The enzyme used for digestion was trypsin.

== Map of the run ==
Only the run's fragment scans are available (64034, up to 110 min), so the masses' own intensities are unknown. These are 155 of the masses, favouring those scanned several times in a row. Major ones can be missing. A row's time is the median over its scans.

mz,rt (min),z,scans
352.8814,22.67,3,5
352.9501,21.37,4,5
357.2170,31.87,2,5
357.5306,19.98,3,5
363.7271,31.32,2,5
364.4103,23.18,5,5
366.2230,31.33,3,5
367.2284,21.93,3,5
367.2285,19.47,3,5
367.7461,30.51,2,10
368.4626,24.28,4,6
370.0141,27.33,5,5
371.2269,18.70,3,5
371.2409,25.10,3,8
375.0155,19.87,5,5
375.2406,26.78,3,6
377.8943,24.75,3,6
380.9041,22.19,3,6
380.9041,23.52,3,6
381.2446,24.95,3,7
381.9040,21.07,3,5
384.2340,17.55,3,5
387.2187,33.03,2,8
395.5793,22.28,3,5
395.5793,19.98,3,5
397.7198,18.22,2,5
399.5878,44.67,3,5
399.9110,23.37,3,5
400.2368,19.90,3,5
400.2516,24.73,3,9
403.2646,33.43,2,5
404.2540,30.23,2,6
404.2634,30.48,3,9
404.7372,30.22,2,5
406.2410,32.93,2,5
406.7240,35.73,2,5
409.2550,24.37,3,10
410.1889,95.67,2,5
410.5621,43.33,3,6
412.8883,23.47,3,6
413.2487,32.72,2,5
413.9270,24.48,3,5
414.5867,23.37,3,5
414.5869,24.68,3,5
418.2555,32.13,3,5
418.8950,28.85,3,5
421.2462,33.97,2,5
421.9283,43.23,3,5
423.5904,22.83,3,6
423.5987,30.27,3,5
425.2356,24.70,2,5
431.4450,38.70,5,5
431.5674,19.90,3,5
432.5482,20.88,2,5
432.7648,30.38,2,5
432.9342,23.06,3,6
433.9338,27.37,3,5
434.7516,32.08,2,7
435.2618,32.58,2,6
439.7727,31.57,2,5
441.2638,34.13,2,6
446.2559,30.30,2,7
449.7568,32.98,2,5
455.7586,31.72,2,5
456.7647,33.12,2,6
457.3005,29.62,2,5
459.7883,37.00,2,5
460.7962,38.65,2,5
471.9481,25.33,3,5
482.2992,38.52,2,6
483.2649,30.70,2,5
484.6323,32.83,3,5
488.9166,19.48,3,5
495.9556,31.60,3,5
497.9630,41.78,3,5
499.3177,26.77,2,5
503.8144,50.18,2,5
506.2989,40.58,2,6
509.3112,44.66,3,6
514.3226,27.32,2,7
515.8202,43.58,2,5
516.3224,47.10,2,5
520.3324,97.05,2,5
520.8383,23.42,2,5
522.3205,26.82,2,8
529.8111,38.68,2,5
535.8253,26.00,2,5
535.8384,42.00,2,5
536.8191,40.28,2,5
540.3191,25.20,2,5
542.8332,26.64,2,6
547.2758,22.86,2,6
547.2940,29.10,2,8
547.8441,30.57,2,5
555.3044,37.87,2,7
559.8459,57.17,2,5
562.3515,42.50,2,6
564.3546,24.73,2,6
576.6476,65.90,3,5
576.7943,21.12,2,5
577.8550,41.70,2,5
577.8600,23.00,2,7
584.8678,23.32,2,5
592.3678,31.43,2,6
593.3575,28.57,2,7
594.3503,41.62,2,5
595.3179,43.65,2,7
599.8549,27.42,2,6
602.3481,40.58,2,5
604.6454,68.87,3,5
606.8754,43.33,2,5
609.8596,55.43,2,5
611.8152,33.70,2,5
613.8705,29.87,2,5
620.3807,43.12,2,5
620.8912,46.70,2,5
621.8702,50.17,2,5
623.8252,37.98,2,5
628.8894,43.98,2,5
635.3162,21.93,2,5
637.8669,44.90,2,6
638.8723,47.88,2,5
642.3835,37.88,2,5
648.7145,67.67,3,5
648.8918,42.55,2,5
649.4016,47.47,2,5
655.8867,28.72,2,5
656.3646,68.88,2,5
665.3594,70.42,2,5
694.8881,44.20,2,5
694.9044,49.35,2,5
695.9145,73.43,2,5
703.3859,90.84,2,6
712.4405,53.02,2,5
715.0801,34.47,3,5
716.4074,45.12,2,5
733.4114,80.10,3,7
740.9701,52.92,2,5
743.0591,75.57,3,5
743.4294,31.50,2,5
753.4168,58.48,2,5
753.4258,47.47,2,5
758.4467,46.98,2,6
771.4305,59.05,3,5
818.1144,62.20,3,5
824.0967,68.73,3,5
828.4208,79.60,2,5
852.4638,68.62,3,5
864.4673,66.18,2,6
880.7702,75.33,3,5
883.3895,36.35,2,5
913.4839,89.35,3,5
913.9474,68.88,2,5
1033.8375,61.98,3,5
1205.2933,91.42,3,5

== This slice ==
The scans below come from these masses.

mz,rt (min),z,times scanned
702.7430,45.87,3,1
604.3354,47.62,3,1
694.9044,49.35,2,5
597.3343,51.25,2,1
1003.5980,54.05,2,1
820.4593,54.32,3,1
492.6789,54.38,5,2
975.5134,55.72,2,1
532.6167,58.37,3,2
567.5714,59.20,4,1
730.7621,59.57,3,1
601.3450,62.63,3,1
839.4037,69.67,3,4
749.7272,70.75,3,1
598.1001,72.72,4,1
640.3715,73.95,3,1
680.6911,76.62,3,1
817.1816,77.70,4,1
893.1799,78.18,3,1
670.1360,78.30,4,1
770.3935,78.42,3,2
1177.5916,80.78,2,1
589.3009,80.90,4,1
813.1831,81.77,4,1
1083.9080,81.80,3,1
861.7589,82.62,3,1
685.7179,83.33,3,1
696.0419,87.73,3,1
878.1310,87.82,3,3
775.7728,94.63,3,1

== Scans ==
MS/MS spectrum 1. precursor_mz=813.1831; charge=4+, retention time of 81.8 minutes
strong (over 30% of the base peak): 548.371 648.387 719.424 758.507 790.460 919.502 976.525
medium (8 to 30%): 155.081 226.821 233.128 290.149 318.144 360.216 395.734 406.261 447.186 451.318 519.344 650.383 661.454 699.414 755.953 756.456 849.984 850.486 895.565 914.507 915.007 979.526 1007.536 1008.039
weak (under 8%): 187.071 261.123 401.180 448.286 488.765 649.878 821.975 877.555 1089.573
Match: (tmtpro)-TIEAAEGPYGEEGMIVQQFHPLPK(tmtpro)
Conf.: 0.99
Annotated peaks:
451.318,y1 +K(tmtpro)
548.371,y2 +P
661.454,y3 +L
758.507,y4 +P
895.565,y5 +H
448.286,y5(2+)
649.878,y8(2+) +QQF
699.414,y9(2+) +V
755.953,y10(2+) +I
849.984,y12(2+) +GM
914.507,y13(2+) +E
1007.536,y15(2+) +GE
406.261,b1 +(tmtpro)-T
519.344,b2 +I
648.387,b3 +E
719.424,b4 +A
790.460,b5 +A
919.502,b6 +E
976.525,b7 +G
155.081,GP internal
187.071,EG internal
233.128,PY-CO internal
261.123,PY internal
318.144,GPY internal
447.186,EGPY internal
650.383,y8(2+) iso1
756.456,y10(2+) iso1
850.486,y12(2+) iso1
915.007,y13(2+) iso1
1008.039,y15(2+) iso1

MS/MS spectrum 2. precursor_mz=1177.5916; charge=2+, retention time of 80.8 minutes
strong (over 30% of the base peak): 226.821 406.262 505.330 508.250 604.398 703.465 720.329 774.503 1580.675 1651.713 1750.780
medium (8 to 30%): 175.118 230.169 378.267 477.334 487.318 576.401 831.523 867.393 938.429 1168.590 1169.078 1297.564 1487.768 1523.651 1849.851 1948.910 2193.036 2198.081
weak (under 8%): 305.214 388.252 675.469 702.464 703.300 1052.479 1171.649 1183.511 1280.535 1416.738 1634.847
Match: (tmtpro)-TVVVAGPENMNAFPDFADR
Conf.: 0.99
Annotated peaks:
175.118,y1 +R
508.250,y4 +FAD
720.329,y6 +PD
867.393,y7 +F
938.429,y8 +A
1052.479,y9 +N
1183.511,y10 +M
1297.564,y11 +N
1523.651,y13 +PE
1580.675,y14 +G
1651.713,y15 +A
1750.780,y16 +V
1849.851,y17 +V
1948.910,y18 +V
406.262,b1 +(tmtpro)-T
505.330,b2 +V
604.398,b3 +V
703.465,b4 +V
774.503,b5 +A
831.523,b6 +G
1171.649,b9 +PEN
1416.738,b11 +MN
1487.768,b12 +A
1634.847,b13 +F
703.300,y6-NH3
1280.535,y11-NH3
487.318,b2-H2O
378.267,a1
477.334,a2
576.401,a3
675.469,a4
1168.590,parent-H2O(2+)
1169.078,parent-NH3(2+)
305.214,whole tag

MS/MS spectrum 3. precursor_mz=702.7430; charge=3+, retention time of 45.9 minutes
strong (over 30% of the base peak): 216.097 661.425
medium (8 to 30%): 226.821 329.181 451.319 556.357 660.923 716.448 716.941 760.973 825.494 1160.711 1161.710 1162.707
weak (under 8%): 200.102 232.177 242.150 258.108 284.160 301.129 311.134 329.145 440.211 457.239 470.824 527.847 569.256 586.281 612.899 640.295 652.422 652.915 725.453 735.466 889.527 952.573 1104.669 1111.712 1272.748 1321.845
Match: TNLQEAQPLGNGK(tmtpro)K(tmtpro)
Conf.: 0.99
Annotated peaks:
451.319,y1 +K(tmtpro)
470.824,y3(2+) +GK(tmtpro)
527.847,y4(2+) +N
1111.712,y5 +G
556.357,y5(2+)
612.899,y6(2+) +L
1321.845,y7 +P
661.425,y7(2+)
725.453,y8(2+) +Q
760.973,y9(2+) +A
825.494,y10(2+) +E
889.527,y11(2+) +Q
216.097,b2 +TN
329.181,b3 +L
457.239,b4 +Q
586.281,b5 +E
652.915,y7-NH3(2+)
716.941,y8-NH3(2+)
440.211,b4-NH3
569.256,b5-NH3
640.295,b6-NH3
200.102,AQ internal
242.150,LQ internal
258.108,QE internal
311.134,QEA-H2O internal
329.145,QEA internal

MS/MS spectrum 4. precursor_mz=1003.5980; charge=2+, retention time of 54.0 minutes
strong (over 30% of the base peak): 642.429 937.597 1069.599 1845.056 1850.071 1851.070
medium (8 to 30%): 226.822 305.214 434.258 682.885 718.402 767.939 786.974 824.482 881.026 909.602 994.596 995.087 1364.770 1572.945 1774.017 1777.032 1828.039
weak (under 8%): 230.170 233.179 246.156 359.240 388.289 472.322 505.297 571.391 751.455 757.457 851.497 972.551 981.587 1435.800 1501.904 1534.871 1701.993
Match: (tmtpro)-EAK(tmtpro)PTNDAVLIAR
Conf.: 0.99
Annotated peaks:
246.156,y2 +AR
359.240,y3 +I
472.322,y4 +L
571.391,y5 +V
642.429,y6 +A
757.457,y7 +D
972.551,y9 +TN
1069.599,y10 +P
1501.904,y11 +K(tmtpro)
751.455,y11(2+)
1572.945,y12 +A
786.974,y12(2+)
434.258,b1 +(tmtpro)-E
505.297,b2 +A
937.597,b3 +K(tmtpro)
1364.770,b7
682.885,b7(2+)
1435.800,b8 +A
718.402,b8(2+)
1534.871,b9 +V
767.939,b9(2+)
824.482,b10(2+) +L
881.026,b11(2+) +I
909.602,a3
994.596,parent-H2O(2+)
995.087,parent-NH3(2+)
305.214,whole tag

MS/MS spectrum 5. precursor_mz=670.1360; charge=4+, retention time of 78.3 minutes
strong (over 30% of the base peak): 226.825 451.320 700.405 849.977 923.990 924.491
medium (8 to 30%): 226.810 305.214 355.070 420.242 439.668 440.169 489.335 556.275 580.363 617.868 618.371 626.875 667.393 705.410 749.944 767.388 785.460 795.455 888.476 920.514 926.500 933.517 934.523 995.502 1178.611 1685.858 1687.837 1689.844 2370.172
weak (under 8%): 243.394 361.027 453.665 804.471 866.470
Match: (tmtpro)-EK(tmtpro)VEGTFVAELAGASEK(tmtpro)
Conf.: 0.99
Annotated peaks:
451.320,y1 +K(tmtpro)
580.363,y2 +E
667.393,y3 +S
795.455,y5 +GA
626.875,b6(2+)
700.405,b7(2+) +F
749.944,b8(2+) +V
785.460,b9(2+) +A
849.977,b10(2+) +E
617.868,b6-H2O(2+)
618.371,b6-NH3(2+)
933.517,b12-NH3(2+)
305.214,whole tag

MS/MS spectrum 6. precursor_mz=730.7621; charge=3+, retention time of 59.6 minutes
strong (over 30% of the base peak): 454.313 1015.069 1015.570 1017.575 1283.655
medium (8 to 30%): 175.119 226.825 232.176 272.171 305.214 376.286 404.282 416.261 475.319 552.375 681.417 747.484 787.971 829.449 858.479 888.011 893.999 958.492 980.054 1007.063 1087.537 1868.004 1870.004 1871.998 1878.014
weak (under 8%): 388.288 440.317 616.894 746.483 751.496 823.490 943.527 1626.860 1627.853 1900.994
Match: (tmtpro)-VAK(tmtpro)PVEEVNAEIQR
Conf.: 0.99
Annotated peaks:
175.119,y1 +R
416.261,y3 +IQ
829.449,y7
958.492,y8 +E
1087.537,y9 +E
1283.655,y11 +PV
858.479,y12(2+) +K(tmtpro)
893.999,y13(2+) +A
404.282,b1 +(tmtpro)-V
475.319,b2 +A
454.313,b3(2+) +K(tmtpro)
552.375,b5(2+) +PV
616.894,b6(2+) +E
681.417,b7(2+) +E
787.971,b9(2+) +VN
823.490,b10(2+) +A
888.011,b11(2+) +E
376.286,a1
305.214,whole tag

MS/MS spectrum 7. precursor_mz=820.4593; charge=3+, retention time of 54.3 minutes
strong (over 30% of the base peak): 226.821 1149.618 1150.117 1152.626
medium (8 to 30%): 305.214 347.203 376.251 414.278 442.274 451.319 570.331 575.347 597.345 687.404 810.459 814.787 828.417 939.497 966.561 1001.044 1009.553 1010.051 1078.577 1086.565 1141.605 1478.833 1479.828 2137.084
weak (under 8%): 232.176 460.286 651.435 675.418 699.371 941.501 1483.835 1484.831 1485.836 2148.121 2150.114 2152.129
Match: (tmtpro)-HQEELK(tmtpro)FENVHLATR
Conf.: 0.99
Annotated peaks:
347.203,y3 +ATR
460.286,y4 +L
597.345,y5 +H
810.459,y7 +NV
939.497,y8 +E
1086.565,y9 +F
1009.553,y14(2+)
442.274,b1 +(tmtpro)-H
570.331,b2 +Q
699.371,b3 +E
828.417,b4 +E
941.501,b5 +L
687.404,b6(2+) +K(tmtpro)
1001.044,y14-NH3(2+)
414.278,a1
814.787,parent-NH3(3+)
305.214,whole tag
1010.051,y14(2+) iso1

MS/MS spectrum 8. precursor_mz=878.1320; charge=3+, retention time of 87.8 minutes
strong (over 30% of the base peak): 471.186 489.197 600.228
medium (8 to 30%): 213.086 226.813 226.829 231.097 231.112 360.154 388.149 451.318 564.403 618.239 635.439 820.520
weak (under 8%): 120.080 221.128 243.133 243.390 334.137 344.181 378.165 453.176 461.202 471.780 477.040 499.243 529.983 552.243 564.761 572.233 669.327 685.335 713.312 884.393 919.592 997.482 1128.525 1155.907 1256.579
Match: (tmtpro)-M(ox)TDSELMQLSEQVGQALK(tmtpro)
Conf.: 0.90
Annotated peaks:
451.318,y1 +K(tmtpro)
564.403,y2 +L
635.439,y3 +A
820.520,y5 +GQ
919.592,y6 +V
884.393,b5
997.482,b6 +L
1128.525,b7 +M
1256.579,b8 +Q

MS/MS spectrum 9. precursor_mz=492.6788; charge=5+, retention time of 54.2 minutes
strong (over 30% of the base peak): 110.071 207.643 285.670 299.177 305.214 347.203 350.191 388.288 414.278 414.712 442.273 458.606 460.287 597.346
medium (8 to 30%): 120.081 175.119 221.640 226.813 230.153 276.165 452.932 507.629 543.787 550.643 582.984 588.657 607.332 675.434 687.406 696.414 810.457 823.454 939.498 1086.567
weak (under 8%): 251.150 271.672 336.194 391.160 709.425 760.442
The same neutral mass as scan 7, in a different charge state and at about the same time. Shared peaks include scan 7's b1, b6(2+), y3, y4, y5, y7, y8 and y9.
Match: (tmtpro)-HQEELK(tmtpro)FENVHLATR
Conf.: 0.99
Annotated peaks:
175.119,y1 +R
276.165,y2 +T
347.203,y3 +A
460.287,y4 +L
597.346,y5 +H
299.177,y5(2+)
696.414,y6 +V
810.457,y7 +N
939.498,y8 +E
1086.567,y9 +F
543.787,y9(2+)
442.273,b1 +(tmtpro)-H
221.640,b1(2+)
285.670,b2(2+) +Q
350.191,b3(2+) +E
414.712,b4(2+) +E
687.406,b6(2+) +LK(tmtpro)
458.606,b6(3+)
507.629,b7(3+) +F
550.643,b8(3+) +E
588.657,b9(3+) +N
414.278,a1
251.150,HL internal
391.160,FEN internal
675.434,ELK(tmtpro) internal
110.071,imm(H)
120.081,imm(F)
305.214,whole tag

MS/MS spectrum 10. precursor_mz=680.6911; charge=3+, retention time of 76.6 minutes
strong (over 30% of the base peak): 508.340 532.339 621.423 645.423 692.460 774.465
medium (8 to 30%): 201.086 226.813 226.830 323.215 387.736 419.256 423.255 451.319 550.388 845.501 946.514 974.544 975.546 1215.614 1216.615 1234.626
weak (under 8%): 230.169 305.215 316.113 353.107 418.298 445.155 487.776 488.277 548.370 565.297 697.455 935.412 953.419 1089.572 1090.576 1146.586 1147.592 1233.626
Match: (tmtpro)-MEEDGSYNIFVK(tmtpro)
Conf.: 0.80
Other contenders: none of these (confidence 0.20)
Annotated peaks:
451.319,y1 +K(tmtpro)
550.388,y2 +V
697.455,y3 +F
565.297,b2 +(tmtpro)-ME
953.419,b6
935.412,b6-H2O
305.215,whole tag

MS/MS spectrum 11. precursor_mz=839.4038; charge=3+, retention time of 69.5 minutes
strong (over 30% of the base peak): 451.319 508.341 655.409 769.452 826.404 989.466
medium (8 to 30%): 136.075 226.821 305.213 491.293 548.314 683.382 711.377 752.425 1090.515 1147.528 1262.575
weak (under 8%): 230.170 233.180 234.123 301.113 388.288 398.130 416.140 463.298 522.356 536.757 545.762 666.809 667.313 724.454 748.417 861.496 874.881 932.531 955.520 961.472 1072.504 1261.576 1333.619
Match: (tmtpro)-WGYDYTGNADNN(deam)ANFGK(tmtpro)
Conf.: 0.65
Other contenders: (tmtpro)-WGYDYTGNADN(deam)NANFGK(tmtpro) (confidence 0.20); (tmtpro)-WGYDYTGNADNNAN(deam)FGK(tmtpro) (confidence 0.05)
The doubt is over which residue is modified.
Annotated peaks (best match):
451.319,y1 +K(tmtpro)
508.341,y2 +G
655.409,y3 +F
769.452,y4 +N
955.520,y6 +N(deam)A
491.293,b1 +(tmtpro)-W
548.314,b2 +G
711.377,b3 +Y
826.404,b4 +D
989.466,b5 +Y
1090.515,b6 +T
1147.528,b7 +G
1261.576,b8 +N
752.425,y4-NH3
1072.504,b6-H2O
463.298,a1
683.382,a3
961.472,a5
301.113,NAD internal
416.140,ADNN(deam) internal
136.075,imm(Y)
305.213,whole tag
1262.575,b8 iso1

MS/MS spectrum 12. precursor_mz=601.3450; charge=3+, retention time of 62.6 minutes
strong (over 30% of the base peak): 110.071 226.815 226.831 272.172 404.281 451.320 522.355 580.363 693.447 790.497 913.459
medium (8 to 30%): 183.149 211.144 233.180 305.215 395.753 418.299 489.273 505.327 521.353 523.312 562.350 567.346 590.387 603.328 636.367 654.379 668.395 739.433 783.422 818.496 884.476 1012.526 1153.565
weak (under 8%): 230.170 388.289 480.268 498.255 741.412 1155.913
Match: (tmtpro)-VYSSGDVPLEK(tmtpro)
Conf.: 0.99
Annotated peaks:
451.320,y1 +K(tmtpro)
580.363,y2 +E
693.447,y3 +L
790.497,y4 +P
395.753,y4(2+)
404.281,b1 +(tmtpro)-V
567.346,b2 +Y
654.379,b3 +S
741.412,b4 +S
913.459,b6 +GD
1012.526,b7 +V
562.350,y2-H2O
636.367,b3-H2O
183.149,PL-CO internal
211.144,PL internal
305.215,whole tag

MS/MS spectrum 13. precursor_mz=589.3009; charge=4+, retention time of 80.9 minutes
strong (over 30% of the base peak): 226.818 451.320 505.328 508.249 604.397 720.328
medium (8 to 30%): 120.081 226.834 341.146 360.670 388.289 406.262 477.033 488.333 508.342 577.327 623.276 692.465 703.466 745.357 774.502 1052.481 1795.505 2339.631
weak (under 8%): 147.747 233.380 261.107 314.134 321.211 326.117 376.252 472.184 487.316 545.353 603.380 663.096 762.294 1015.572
The same neutral mass as scan 2, in a different charge state and at about the same time. Shared peaks include scan 2's b1, b2, b3, b4, b5, y4, y6 and y9.
Match: (tmtpro)-TVVVAGPENMNAFPDFADR
Conf.: 0.99
Annotated peaks:
508.249,y4
623.276,y5 +D
720.328,y6 +P
360.670,y6(2+)
1052.481,y9 +NAF
406.262,b1 +(tmtpro)-T
505.328,b2 +V
604.397,b3 +V
703.466,b4 +V
774.502,b5 +A
487.316,b2-H2O
341.146,PEN internal
472.184,PENM internal
120.081,imm(F)

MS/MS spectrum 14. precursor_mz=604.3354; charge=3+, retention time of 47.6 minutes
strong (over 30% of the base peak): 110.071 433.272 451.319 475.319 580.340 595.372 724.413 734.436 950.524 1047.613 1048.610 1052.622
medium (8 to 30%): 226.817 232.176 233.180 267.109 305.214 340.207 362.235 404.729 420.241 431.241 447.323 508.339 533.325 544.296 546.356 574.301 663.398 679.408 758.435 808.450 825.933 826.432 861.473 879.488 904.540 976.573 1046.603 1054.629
Match: (tmtpro)-QFVEAAHESGK(tmtpro)
Conf.: 0.99
Annotated peaks:
451.319,y1 +K(tmtpro)
508.339,y2 +G
595.372,y3 +S
724.413,y4 +E
861.473,y5 +H
431.241,y5(2+)
433.272,b1 +(tmtpro)-Q
580.340,b2 +F
679.408,b3 +V
808.450,b4 +E
879.488,b5 +A
950.524,b6 +A
544.296,b7(2+) +H
267.109,HE internal
110.071,imm(H)
305.214,whole tag

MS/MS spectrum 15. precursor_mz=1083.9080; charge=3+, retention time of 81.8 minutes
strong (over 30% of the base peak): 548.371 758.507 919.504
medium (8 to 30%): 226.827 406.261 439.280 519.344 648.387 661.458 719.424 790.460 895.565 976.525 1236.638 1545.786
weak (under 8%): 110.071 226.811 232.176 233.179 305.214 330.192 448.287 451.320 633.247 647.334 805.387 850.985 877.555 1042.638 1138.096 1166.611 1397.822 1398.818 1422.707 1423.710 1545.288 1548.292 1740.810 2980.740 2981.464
Same neutral mass as scan 1, at another charge and at about the same time. The peaks in common include that scan's b6, b7, y1, y2, y3, y4, y5 and y5(2+).
Match: (tmtpro)-TIEAAEGPYGEEGMIVQQFHPLPK(tmtpro)
Conf.: 0.99
Annotated peaks:
451.320,y1 +K(tmtpro)
548.371,y2 +P
661.458,y3 +L
758.507,y4 +P
895.565,y5 +H
448.287,y5(2+)
1042.638,y6 +F
1397.822,y9 +VQQ
406.261,b1 +(tmtpro)-T
519.344,b2 +I
648.387,b3 +E
719.424,b4 +A
790.460,b5 +A
919.504,b6 +E
976.525,b7 +G
1236.638,b9 +PY
1422.707,b11 +GE
633.247,PYGEEG internal
110.071,imm(H)
305.214,whole tag
1398.818,y9 iso1
1423.710,b11 iso1

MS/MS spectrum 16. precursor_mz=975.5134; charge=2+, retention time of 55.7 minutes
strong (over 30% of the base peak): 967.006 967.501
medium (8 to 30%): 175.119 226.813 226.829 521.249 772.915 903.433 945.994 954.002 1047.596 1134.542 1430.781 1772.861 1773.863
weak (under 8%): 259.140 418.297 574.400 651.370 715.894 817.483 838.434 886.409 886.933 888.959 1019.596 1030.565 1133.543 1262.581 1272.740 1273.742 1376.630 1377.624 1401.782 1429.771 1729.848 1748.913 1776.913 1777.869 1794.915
Match: (tmtpro)-IRNEMVPGVEGGMTR
Conf.: 0.99
Annotated peaks:
175.119,y1 +R
521.249,y5
903.433,y9
1133.543,y11 +MV
1262.581,y12 +E
1376.630,y13 +N
418.297,b1 +(tmtpro)-I
574.400,b2 +R
817.483,b4 +NE
1047.596,b6 +MV
1429.771,b10
259.140,y2-NH3
886.409,y9-NH3
1030.565,b6-NH3
1019.596,a6
1401.782,a10
967.006,parent-NH3(2+)
1134.542,y11 iso1
1377.624,y13 iso1
1430.781,b10 iso1

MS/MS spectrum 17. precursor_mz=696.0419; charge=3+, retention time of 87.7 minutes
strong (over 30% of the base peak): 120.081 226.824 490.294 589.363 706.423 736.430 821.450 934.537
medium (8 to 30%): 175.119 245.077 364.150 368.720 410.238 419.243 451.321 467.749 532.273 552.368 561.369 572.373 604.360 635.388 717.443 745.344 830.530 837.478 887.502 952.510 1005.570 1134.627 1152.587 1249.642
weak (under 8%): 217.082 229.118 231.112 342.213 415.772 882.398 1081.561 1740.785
Match: (tmtpro)-AGGVFTDEAIDAYIALR
Conf.: 0.99
Annotated peaks:
175.119,y1 +R
635.388,y5
706.423,y6 +A
821.450,y7 +D
934.537,y8 +I
1005.570,y9 +A
1249.642,y11 +DE
490.294,b3 +(tmtpro)-AGG
589.363,b4 +V
736.430,b5 +F
837.478,b6 +T
952.510,b7 +D
1152.587,b9 +EA
342.213,y3-NH3
561.369,a4
217.082,TD internal
229.118,ID internal
245.077,DE internal
364.150,FTD internal
120.081,imm(F)

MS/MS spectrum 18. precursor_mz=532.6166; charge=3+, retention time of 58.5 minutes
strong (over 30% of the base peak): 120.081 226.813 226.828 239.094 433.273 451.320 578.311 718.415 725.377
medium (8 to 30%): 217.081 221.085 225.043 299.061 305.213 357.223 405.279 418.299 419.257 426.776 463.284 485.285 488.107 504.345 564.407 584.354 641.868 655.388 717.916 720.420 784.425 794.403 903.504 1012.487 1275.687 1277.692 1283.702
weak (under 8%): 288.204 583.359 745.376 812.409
Match: (tmtpro)-SADFSEAVQT(-h2o)VR
Conf.: 0.85
Other contenders: none of these (confidence 0.15)
Annotated peaks:
357.223,y3 +T(-h2o)VR
485.285,y4 +Q
584.354,y5 +V
655.388,y6 +A
784.425,y7 +E
463.284,b2 +(tmtpro)-SA
578.311,b3 +D
725.377,b4 +F
812.409,b5 +S
1012.487,b7 +EA
794.403,b5-H2O
120.081,imm(F)
305.213,whole tag

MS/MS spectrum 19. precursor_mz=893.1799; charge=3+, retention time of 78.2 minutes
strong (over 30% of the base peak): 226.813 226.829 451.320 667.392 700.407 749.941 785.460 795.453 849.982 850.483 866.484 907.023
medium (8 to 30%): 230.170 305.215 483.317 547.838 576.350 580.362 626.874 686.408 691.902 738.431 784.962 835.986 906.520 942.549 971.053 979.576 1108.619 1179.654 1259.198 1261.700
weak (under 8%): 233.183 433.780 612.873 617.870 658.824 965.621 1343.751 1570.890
The same neutral mass as scan 5, in a different charge state and at about the same time. The peaks in common include scan 5's b7(2+), b8(2+), b9(2+), b10(2+), y1, y2, y3 and y5.
Match: (tmtpro)-EK(tmtpro)VEGTFVAELAGASEK(tmtpro)
Conf.: 0.99
Annotated peaks:
451.320,y1 +K(tmtpro)
580.362,y2 +E
667.392,y3 +S
738.431,y4 +A
795.453,y5 +G
866.484,y6 +A
979.576,y7 +L
1108.619,y8 +E
1179.654,y9 +A
433.780,b2(2+) +(tmtpro)-EK(tmtpro)
965.621,b3 +V
483.317,b3(2+)
547.838,b4(2+) +E
576.350,b5(2+) +G
626.874,b6(2+) +T
700.407,b7(2+) +F
749.941,b8(2+) +V
785.460,b9(2+) +A
849.982,b10(2+) +E
906.520,b11(2+) +L
1261.700,y10-NH3
617.870,b6-H2O(2+)
305.215,whole tag
850.483,b10(2+) iso1
907.023,b11(2+) iso1

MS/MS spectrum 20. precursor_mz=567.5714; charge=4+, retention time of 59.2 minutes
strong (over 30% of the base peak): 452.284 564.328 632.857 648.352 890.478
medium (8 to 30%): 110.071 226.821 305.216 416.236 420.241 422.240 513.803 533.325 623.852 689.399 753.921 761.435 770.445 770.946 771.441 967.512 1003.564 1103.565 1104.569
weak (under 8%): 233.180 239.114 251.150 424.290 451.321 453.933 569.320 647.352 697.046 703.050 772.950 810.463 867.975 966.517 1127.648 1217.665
Match: (tmtpro)-DIDIELHTAGQYK(tmtpro)R
Conf.: 0.99
Annotated peaks:
513.803,y6(2+)
1127.648,y7 +T
564.328,y7(2+)
632.857,y8(2+) +H
422.240,y8(3+)
689.399,y9(2+) +L
753.921,y10(2+) +E
810.463,y11(2+) +I
867.975,y12(2+) +D
420.241,b1 +(tmtpro)-D
533.325,b2 +I
648.352,b3 +D
761.435,b4 +I
890.478,b5 +E
1003.564,b6 +L
623.852,y8-H2O(2+)
239.114,HT internal
251.150,LH internal
110.071,imm(H)
305.216,whole tag

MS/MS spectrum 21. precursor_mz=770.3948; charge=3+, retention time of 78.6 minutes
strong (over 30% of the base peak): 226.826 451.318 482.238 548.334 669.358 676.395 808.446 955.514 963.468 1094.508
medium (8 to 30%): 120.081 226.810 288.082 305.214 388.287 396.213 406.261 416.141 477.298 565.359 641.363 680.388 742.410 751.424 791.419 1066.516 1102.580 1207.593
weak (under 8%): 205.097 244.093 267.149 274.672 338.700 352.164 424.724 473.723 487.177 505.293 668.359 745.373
Match: (tmtpro)-TAAQDGDMIFFGADNK(tmtpro)
Conf.: 0.99
Annotated peaks:
451.318,y1 +K(tmtpro)
565.359,y2 +N
680.388,y3 +D
751.424,y4 +A
808.446,y5 +G
955.514,y6 +F
1102.580,y7 +F
406.261,b1 +(tmtpro)-T
477.298,b2 +A
548.334,b3 +A
676.395,b4 +Q
791.419,b5 +D
963.468,b7 +GD
1094.508,b8 +M
1207.593,b9 +I
274.672,y2-NH3(2+)
396.213,y5-NH3(2+)
1066.516,a8
205.097,FG internal
244.093,QD internal
288.082,DGD internal
352.164,FFG internal
416.141,QDGD internal
120.081,imm(F)
305.214,whole tag

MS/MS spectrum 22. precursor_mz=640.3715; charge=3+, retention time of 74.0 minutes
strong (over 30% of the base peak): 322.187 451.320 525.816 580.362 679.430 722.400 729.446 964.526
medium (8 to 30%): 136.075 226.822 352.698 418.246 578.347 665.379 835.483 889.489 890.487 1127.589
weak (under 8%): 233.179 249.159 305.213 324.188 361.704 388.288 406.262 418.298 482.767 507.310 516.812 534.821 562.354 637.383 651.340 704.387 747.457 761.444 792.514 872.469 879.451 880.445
Match: (tmtpro)-TTASGLQ(deam)YIVEK(tmtpro)
Conf.: 0.99
Annotated peaks:
451.320,y1 +K(tmtpro)
580.362,y2 +E
679.430,y3 +V
792.514,y4 +I
406.262,b1 +(tmtpro)-T
507.310,b2 +T
578.347,b3 +A
665.379,b4 +S
722.400,b5 +G
835.483,b6 +L
964.526,b7 +Q(deam)
1127.589,b8 +Y
562.354,y2-H2O
704.387,b5-H2O
637.383,a4
136.075,imm(Y)
305.213,whole tag

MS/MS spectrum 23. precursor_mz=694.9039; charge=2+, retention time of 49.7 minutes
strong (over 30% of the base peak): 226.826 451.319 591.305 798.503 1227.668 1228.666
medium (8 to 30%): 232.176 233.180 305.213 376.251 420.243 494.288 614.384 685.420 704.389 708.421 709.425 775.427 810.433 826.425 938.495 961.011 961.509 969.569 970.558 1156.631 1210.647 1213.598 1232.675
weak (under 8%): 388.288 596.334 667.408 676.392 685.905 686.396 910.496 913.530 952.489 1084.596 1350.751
Match: (tmtpro)-N(deam)GNLAYK(tmtpro)
Conf.: 0.95
Other contenders: (tmtpro)-NGN(deam)LAYK(tmtpro) (confidence 0.05)
The doubt is over which residue is modified.
Annotated peaks (best match):
451.319,y1 +K(tmtpro)
614.384,y2 +Y
685.420,y3 +A
798.503,y4 +L
969.569,y6 +GN
420.243,b1 +(tmtpro)-N(deam)
591.305,b3 +GN
704.389,b4 +L
775.427,b5 +A
938.495,b6 +Y
667.408,y3-H2O
676.392,a4
910.496,a6
685.905,parent-H2O(2+)
686.396,parent-NH3(2+)
305.213,whole tag

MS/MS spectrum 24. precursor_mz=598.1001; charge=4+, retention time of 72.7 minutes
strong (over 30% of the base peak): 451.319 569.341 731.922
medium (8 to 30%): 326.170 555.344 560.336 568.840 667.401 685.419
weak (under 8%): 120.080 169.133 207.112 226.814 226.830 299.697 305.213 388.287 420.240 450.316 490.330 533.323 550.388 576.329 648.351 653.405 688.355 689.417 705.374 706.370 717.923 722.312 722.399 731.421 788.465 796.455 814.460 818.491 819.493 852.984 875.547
Match: (tmtpro)-DLDGK(tmtpro)PVELESFK(tmtpro)
Conf.: 0.99
Annotated peaks:
451.319,y1 +K(tmtpro)
299.697,y2(2+) +F
685.419,y3 +S
814.460,y4 +E
420.240,b1 +(tmtpro)-D
533.323,b2 +L
648.351,b3 +D
705.374,b4 +G
569.341,b5(2+) +K(tmtpro)
667.401,b7(2+) +PV
731.922,b8(2+) +E
788.465,b9(2+) +L
852.984,b10(2+) +E
796.455,y4-H2O
560.336,b5-H2O(2+)
326.170,PVE internal
490.330,GK(tmtpro) internal
120.080,imm(F)
305.213,whole tag

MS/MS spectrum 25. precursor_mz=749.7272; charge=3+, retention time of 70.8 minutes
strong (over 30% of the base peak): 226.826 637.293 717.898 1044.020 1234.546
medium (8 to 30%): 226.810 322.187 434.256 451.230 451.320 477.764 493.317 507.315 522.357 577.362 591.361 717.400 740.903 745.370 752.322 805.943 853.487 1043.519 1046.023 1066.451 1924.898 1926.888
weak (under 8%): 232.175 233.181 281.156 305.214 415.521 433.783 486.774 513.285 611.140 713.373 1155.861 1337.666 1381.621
Match: (tmtpro)-EK(tmtpro)FPAWQDADEFR
Conf.: 0.99
Annotated peaks:
322.187,y2 +FR
451.230,y3 +E
637.293,y5 +AD
752.322,y6 +D
1066.451,y8 +WQ
1234.546,y10 +PA
1381.621,y11 +F
434.256,b1 +(tmtpro)-E
433.783,b2(2+) +K(tmtpro)
507.315,b3(2+) +F
591.361,b5(2+) +PA
805.943,b8(2+) +WQD
305.214,whole tag

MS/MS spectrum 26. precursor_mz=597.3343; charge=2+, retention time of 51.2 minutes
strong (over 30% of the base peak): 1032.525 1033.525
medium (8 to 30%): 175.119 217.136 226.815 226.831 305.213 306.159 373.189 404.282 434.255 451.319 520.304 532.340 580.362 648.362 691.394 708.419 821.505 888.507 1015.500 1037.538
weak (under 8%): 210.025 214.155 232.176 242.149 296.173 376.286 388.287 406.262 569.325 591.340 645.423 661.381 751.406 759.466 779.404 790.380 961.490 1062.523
Match: (tmtpro)-VQLNEMR
Conf.: 0.99
Annotated peaks:
175.119,y1 +R
306.159,y2 +M
790.380,y6
404.282,b1 +(tmtpro)-V
532.340,b2 +Q
645.423,b3 +L
759.466,b4 +N
888.507,b5 +E
376.286,a1
305.213,whole tag

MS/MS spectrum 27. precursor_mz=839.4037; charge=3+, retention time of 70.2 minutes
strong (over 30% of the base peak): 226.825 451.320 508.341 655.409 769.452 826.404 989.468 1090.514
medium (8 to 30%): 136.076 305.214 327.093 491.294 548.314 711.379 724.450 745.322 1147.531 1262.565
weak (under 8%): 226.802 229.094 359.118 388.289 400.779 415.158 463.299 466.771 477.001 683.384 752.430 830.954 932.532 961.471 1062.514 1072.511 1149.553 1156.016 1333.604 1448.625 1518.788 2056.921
Match: (tmtpro)-WGYDYTGN(deam)ADNNANFGK(tmtpro)
Conf.: 0.98
Annotated peaks:
451.320,y1 +K(tmtpro)
508.341,y2 +G
655.409,y3 +F
769.452,y4 +N
491.294,b1 +(tmtpro)-W
548.314,b2 +G
711.379,b3 +Y
826.404,b4 +D
989.468,b5 +Y
1090.514,b6 +T
1147.531,b7 +G
1262.565,b8 +N(deam)
1333.604,b9 +A
1448.625,b10 +D
752.430,y4-NH3
1072.511,b6-H2O
463.299,a1
683.384,a3
961.471,a5
1062.514,a6
229.094,NN internal
359.118,GN(deam)AD internal
415.158,ADNN internal
136.076,imm(Y)
305.214,whole tag

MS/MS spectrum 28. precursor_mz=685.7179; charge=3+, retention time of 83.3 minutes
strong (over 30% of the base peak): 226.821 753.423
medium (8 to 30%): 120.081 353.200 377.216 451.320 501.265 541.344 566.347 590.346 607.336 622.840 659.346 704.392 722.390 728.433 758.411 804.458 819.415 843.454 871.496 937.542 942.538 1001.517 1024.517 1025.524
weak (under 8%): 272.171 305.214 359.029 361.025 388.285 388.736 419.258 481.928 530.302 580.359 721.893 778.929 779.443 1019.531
Match: (tmtpro)-VN(deam)AGGDLSVALPDGLVPR
Conf.: 0.85
Other contenders: none of these (confidence 0.15)
Annotated peaks:
272.171,y2 +PR
541.344,y5 +GLV
753.423,y7 +PD
377.216,y7(2+)
937.542,y9 +AL
590.346,b3 +(tmtpro)-VN(deam)A
704.392,b5 +GG
819.415,b6 +D
1019.531,b8 +LS
1001.517,b8-H2O
305.214,whole tag

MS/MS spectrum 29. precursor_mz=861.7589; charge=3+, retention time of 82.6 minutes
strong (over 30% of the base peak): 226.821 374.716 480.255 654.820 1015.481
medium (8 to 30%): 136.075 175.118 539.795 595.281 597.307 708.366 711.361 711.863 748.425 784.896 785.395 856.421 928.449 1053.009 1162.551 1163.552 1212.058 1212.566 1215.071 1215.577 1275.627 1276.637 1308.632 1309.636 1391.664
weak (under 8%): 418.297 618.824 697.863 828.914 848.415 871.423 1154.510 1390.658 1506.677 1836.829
Match: (tmtpro)-RTADTTQDDLFSGYLDSFAR
Conf.: 0.99
Annotated peaks:
175.118,y1 +R
480.255,y4 +SFA
595.281,y5 +D
708.366,y6 +L
871.423,y7 +Y
928.449,y8 +G
1015.481,y9 +S
1162.551,y10 +F
1275.627,y11 +L
1390.658,y12 +D
748.425,b4
374.716,b4(2+)
539.795,b7(2+) +TTQ
597.307,b8(2+) +D
1308.632,b9 +D
654.820,b9(2+)
711.361,b10(2+) +L
784.896,b11(2+) +F
848.415,b13-NH3(2+)
136.075,imm(Y)
711.863,b10(2+) iso1
785.395,b11(2+) iso1
1163.552,y10 iso1
1276.637,y11 iso1
1309.636,b9 iso1

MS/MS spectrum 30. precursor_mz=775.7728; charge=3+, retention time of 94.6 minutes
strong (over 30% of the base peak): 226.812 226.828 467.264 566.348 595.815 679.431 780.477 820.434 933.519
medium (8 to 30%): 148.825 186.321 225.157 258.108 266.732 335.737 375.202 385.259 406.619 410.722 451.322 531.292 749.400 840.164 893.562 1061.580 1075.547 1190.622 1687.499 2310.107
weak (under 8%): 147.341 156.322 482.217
Match: (tmtpro)-TVEDALQELELTLDK(tmtpro)
Conf.: 0.99
Annotated peaks:
451.322,y1 +K(tmtpro)
566.348,y2 +D
679.431,y3 +L
780.477,y4 +T
893.562,y5 +L
749.400,b4
820.434,b5 +A
933.519,b6 +L
1061.580,b7 +Q
1190.622,b8 +E
258.108,QE internal

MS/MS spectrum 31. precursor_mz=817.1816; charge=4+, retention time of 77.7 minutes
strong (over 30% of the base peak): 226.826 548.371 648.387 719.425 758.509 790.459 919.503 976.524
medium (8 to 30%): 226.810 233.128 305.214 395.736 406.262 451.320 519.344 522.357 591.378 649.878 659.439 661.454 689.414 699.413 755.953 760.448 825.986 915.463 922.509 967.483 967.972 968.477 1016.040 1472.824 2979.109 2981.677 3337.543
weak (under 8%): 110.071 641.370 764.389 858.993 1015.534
Relative to scan 1, the neutral mass is about 15.99 Da heavier. Shared peaks include scan 1's b7, y1, y2, y3, y4, y8(2+), y9(2+) and y10(2+). Moved by the same mass, divided by the ion's charge: that scan's y13(2+) to 922.509, y15(2+) to 1015.534.
Match: (tmtpro)-TIEAAEGPYGEEGM(ox)IVQQFHPLPK(tmtpro)
Conf.: 0.99
Annotated peaks:
451.320,y1 +K(tmtpro)
548.371,y2 +P
661.454,y3 +L
758.509,y4 +P
649.878,y8(2+)
699.413,y9(2+) +V
755.953,y10(2+) +I
922.509,y13(2+) +EGM(ox)
1015.534,y15(2+) +GE
406.262,b1 +(tmtpro)-T
519.344,b2 +I
648.387,b3 +E
719.425,b4 +A
790.459,b5 +A
919.503,b6 +E
976.524,b7 +G
641.370,y8-NH3(2+)
110.071,imm(H)
305.214,whole tag
1016.040,y15(2+) iso1

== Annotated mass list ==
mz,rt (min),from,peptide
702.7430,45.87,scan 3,TNLQEAQPLGNGK(tmtpro)K(tmtpro)
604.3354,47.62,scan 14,(tmtpro)-QFVEAAHESGK(tmtpro)
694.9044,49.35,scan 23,(tmtpro)-N(deam)GNLAYK(tmtpro) (site uncertain)
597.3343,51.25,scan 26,(tmtpro)-VQLNEMR
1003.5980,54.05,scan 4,(tmtpro)-EAK(tmtpro)PTNDAVLIAR
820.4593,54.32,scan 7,(tmtpro)-HQEELK(tmtpro)FENVHLATR
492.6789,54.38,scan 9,(tmtpro)-HQEELK(tmtpro)FENVHLATR
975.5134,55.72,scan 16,(tmtpro)-IRNEMVPGVEGGMTR
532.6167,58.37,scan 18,(tmtpro)-SADFSEAVQT(-h2o)VR
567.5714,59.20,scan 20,(tmtpro)-DIDIELHTAGQYK(tmtpro)R
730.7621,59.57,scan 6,(tmtpro)-VAK(tmtpro)PVEEVNAEIQR
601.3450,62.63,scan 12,(tmtpro)-VYSSGDVPLEK(tmtpro)
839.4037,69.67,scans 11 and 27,(tmtpro)-WGYDYTGN(deam)ADNNANFGK(tmtpro)
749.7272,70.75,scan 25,(tmtpro)-EK(tmtpro)FPAWQDADEFR
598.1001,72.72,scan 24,(tmtpro)-DLDGK(tmtpro)PVELESFK(tmtpro)
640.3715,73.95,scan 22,(tmtpro)-TTASGLQ(deam)YIVEK(tmtpro)
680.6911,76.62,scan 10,(tmtpro)-MEEDGSYNIFVK(tmtpro) (uncertain)
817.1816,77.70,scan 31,(tmtpro)-TIEAAEGPYGEEGM(ox)IVQQFHPLPK(tmtpro)
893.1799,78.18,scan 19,(tmtpro)-EK(tmtpro)VEGTFVAELAGASEK(tmtpro)
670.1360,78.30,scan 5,(tmtpro)-EK(tmtpro)VEGTFVAELAGASEK(tmtpro)
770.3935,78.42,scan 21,(tmtpro)-TAAQDGDMIFFGADNK(tmtpro)
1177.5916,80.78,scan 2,(tmtpro)-TVVVAGPENMNAFPDFADR
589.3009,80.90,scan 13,(tmtpro)-TVVVAGPENMNAFPDFADR
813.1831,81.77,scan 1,(tmtpro)-TIEAAEGPYGEEGMIVQQFHPLPK(tmtpro)
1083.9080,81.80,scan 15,(tmtpro)-TIEAAEGPYGEEGMIVQQFHPLPK(tmtpro)
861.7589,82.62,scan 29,(tmtpro)-RTADTTQDDLFSGYLDSFAR
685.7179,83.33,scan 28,(tmtpro)-VN(deam)AGGDLSVALPDGLVPR
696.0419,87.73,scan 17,(tmtpro)-AGGVFTDEAIDAYIALR
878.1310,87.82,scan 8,(tmtpro)-M(ox)TDSELMQLSEQVGQALK(tmtpro)
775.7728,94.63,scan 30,(tmtpro)-TVEDALQELELTLDK(tmtpro)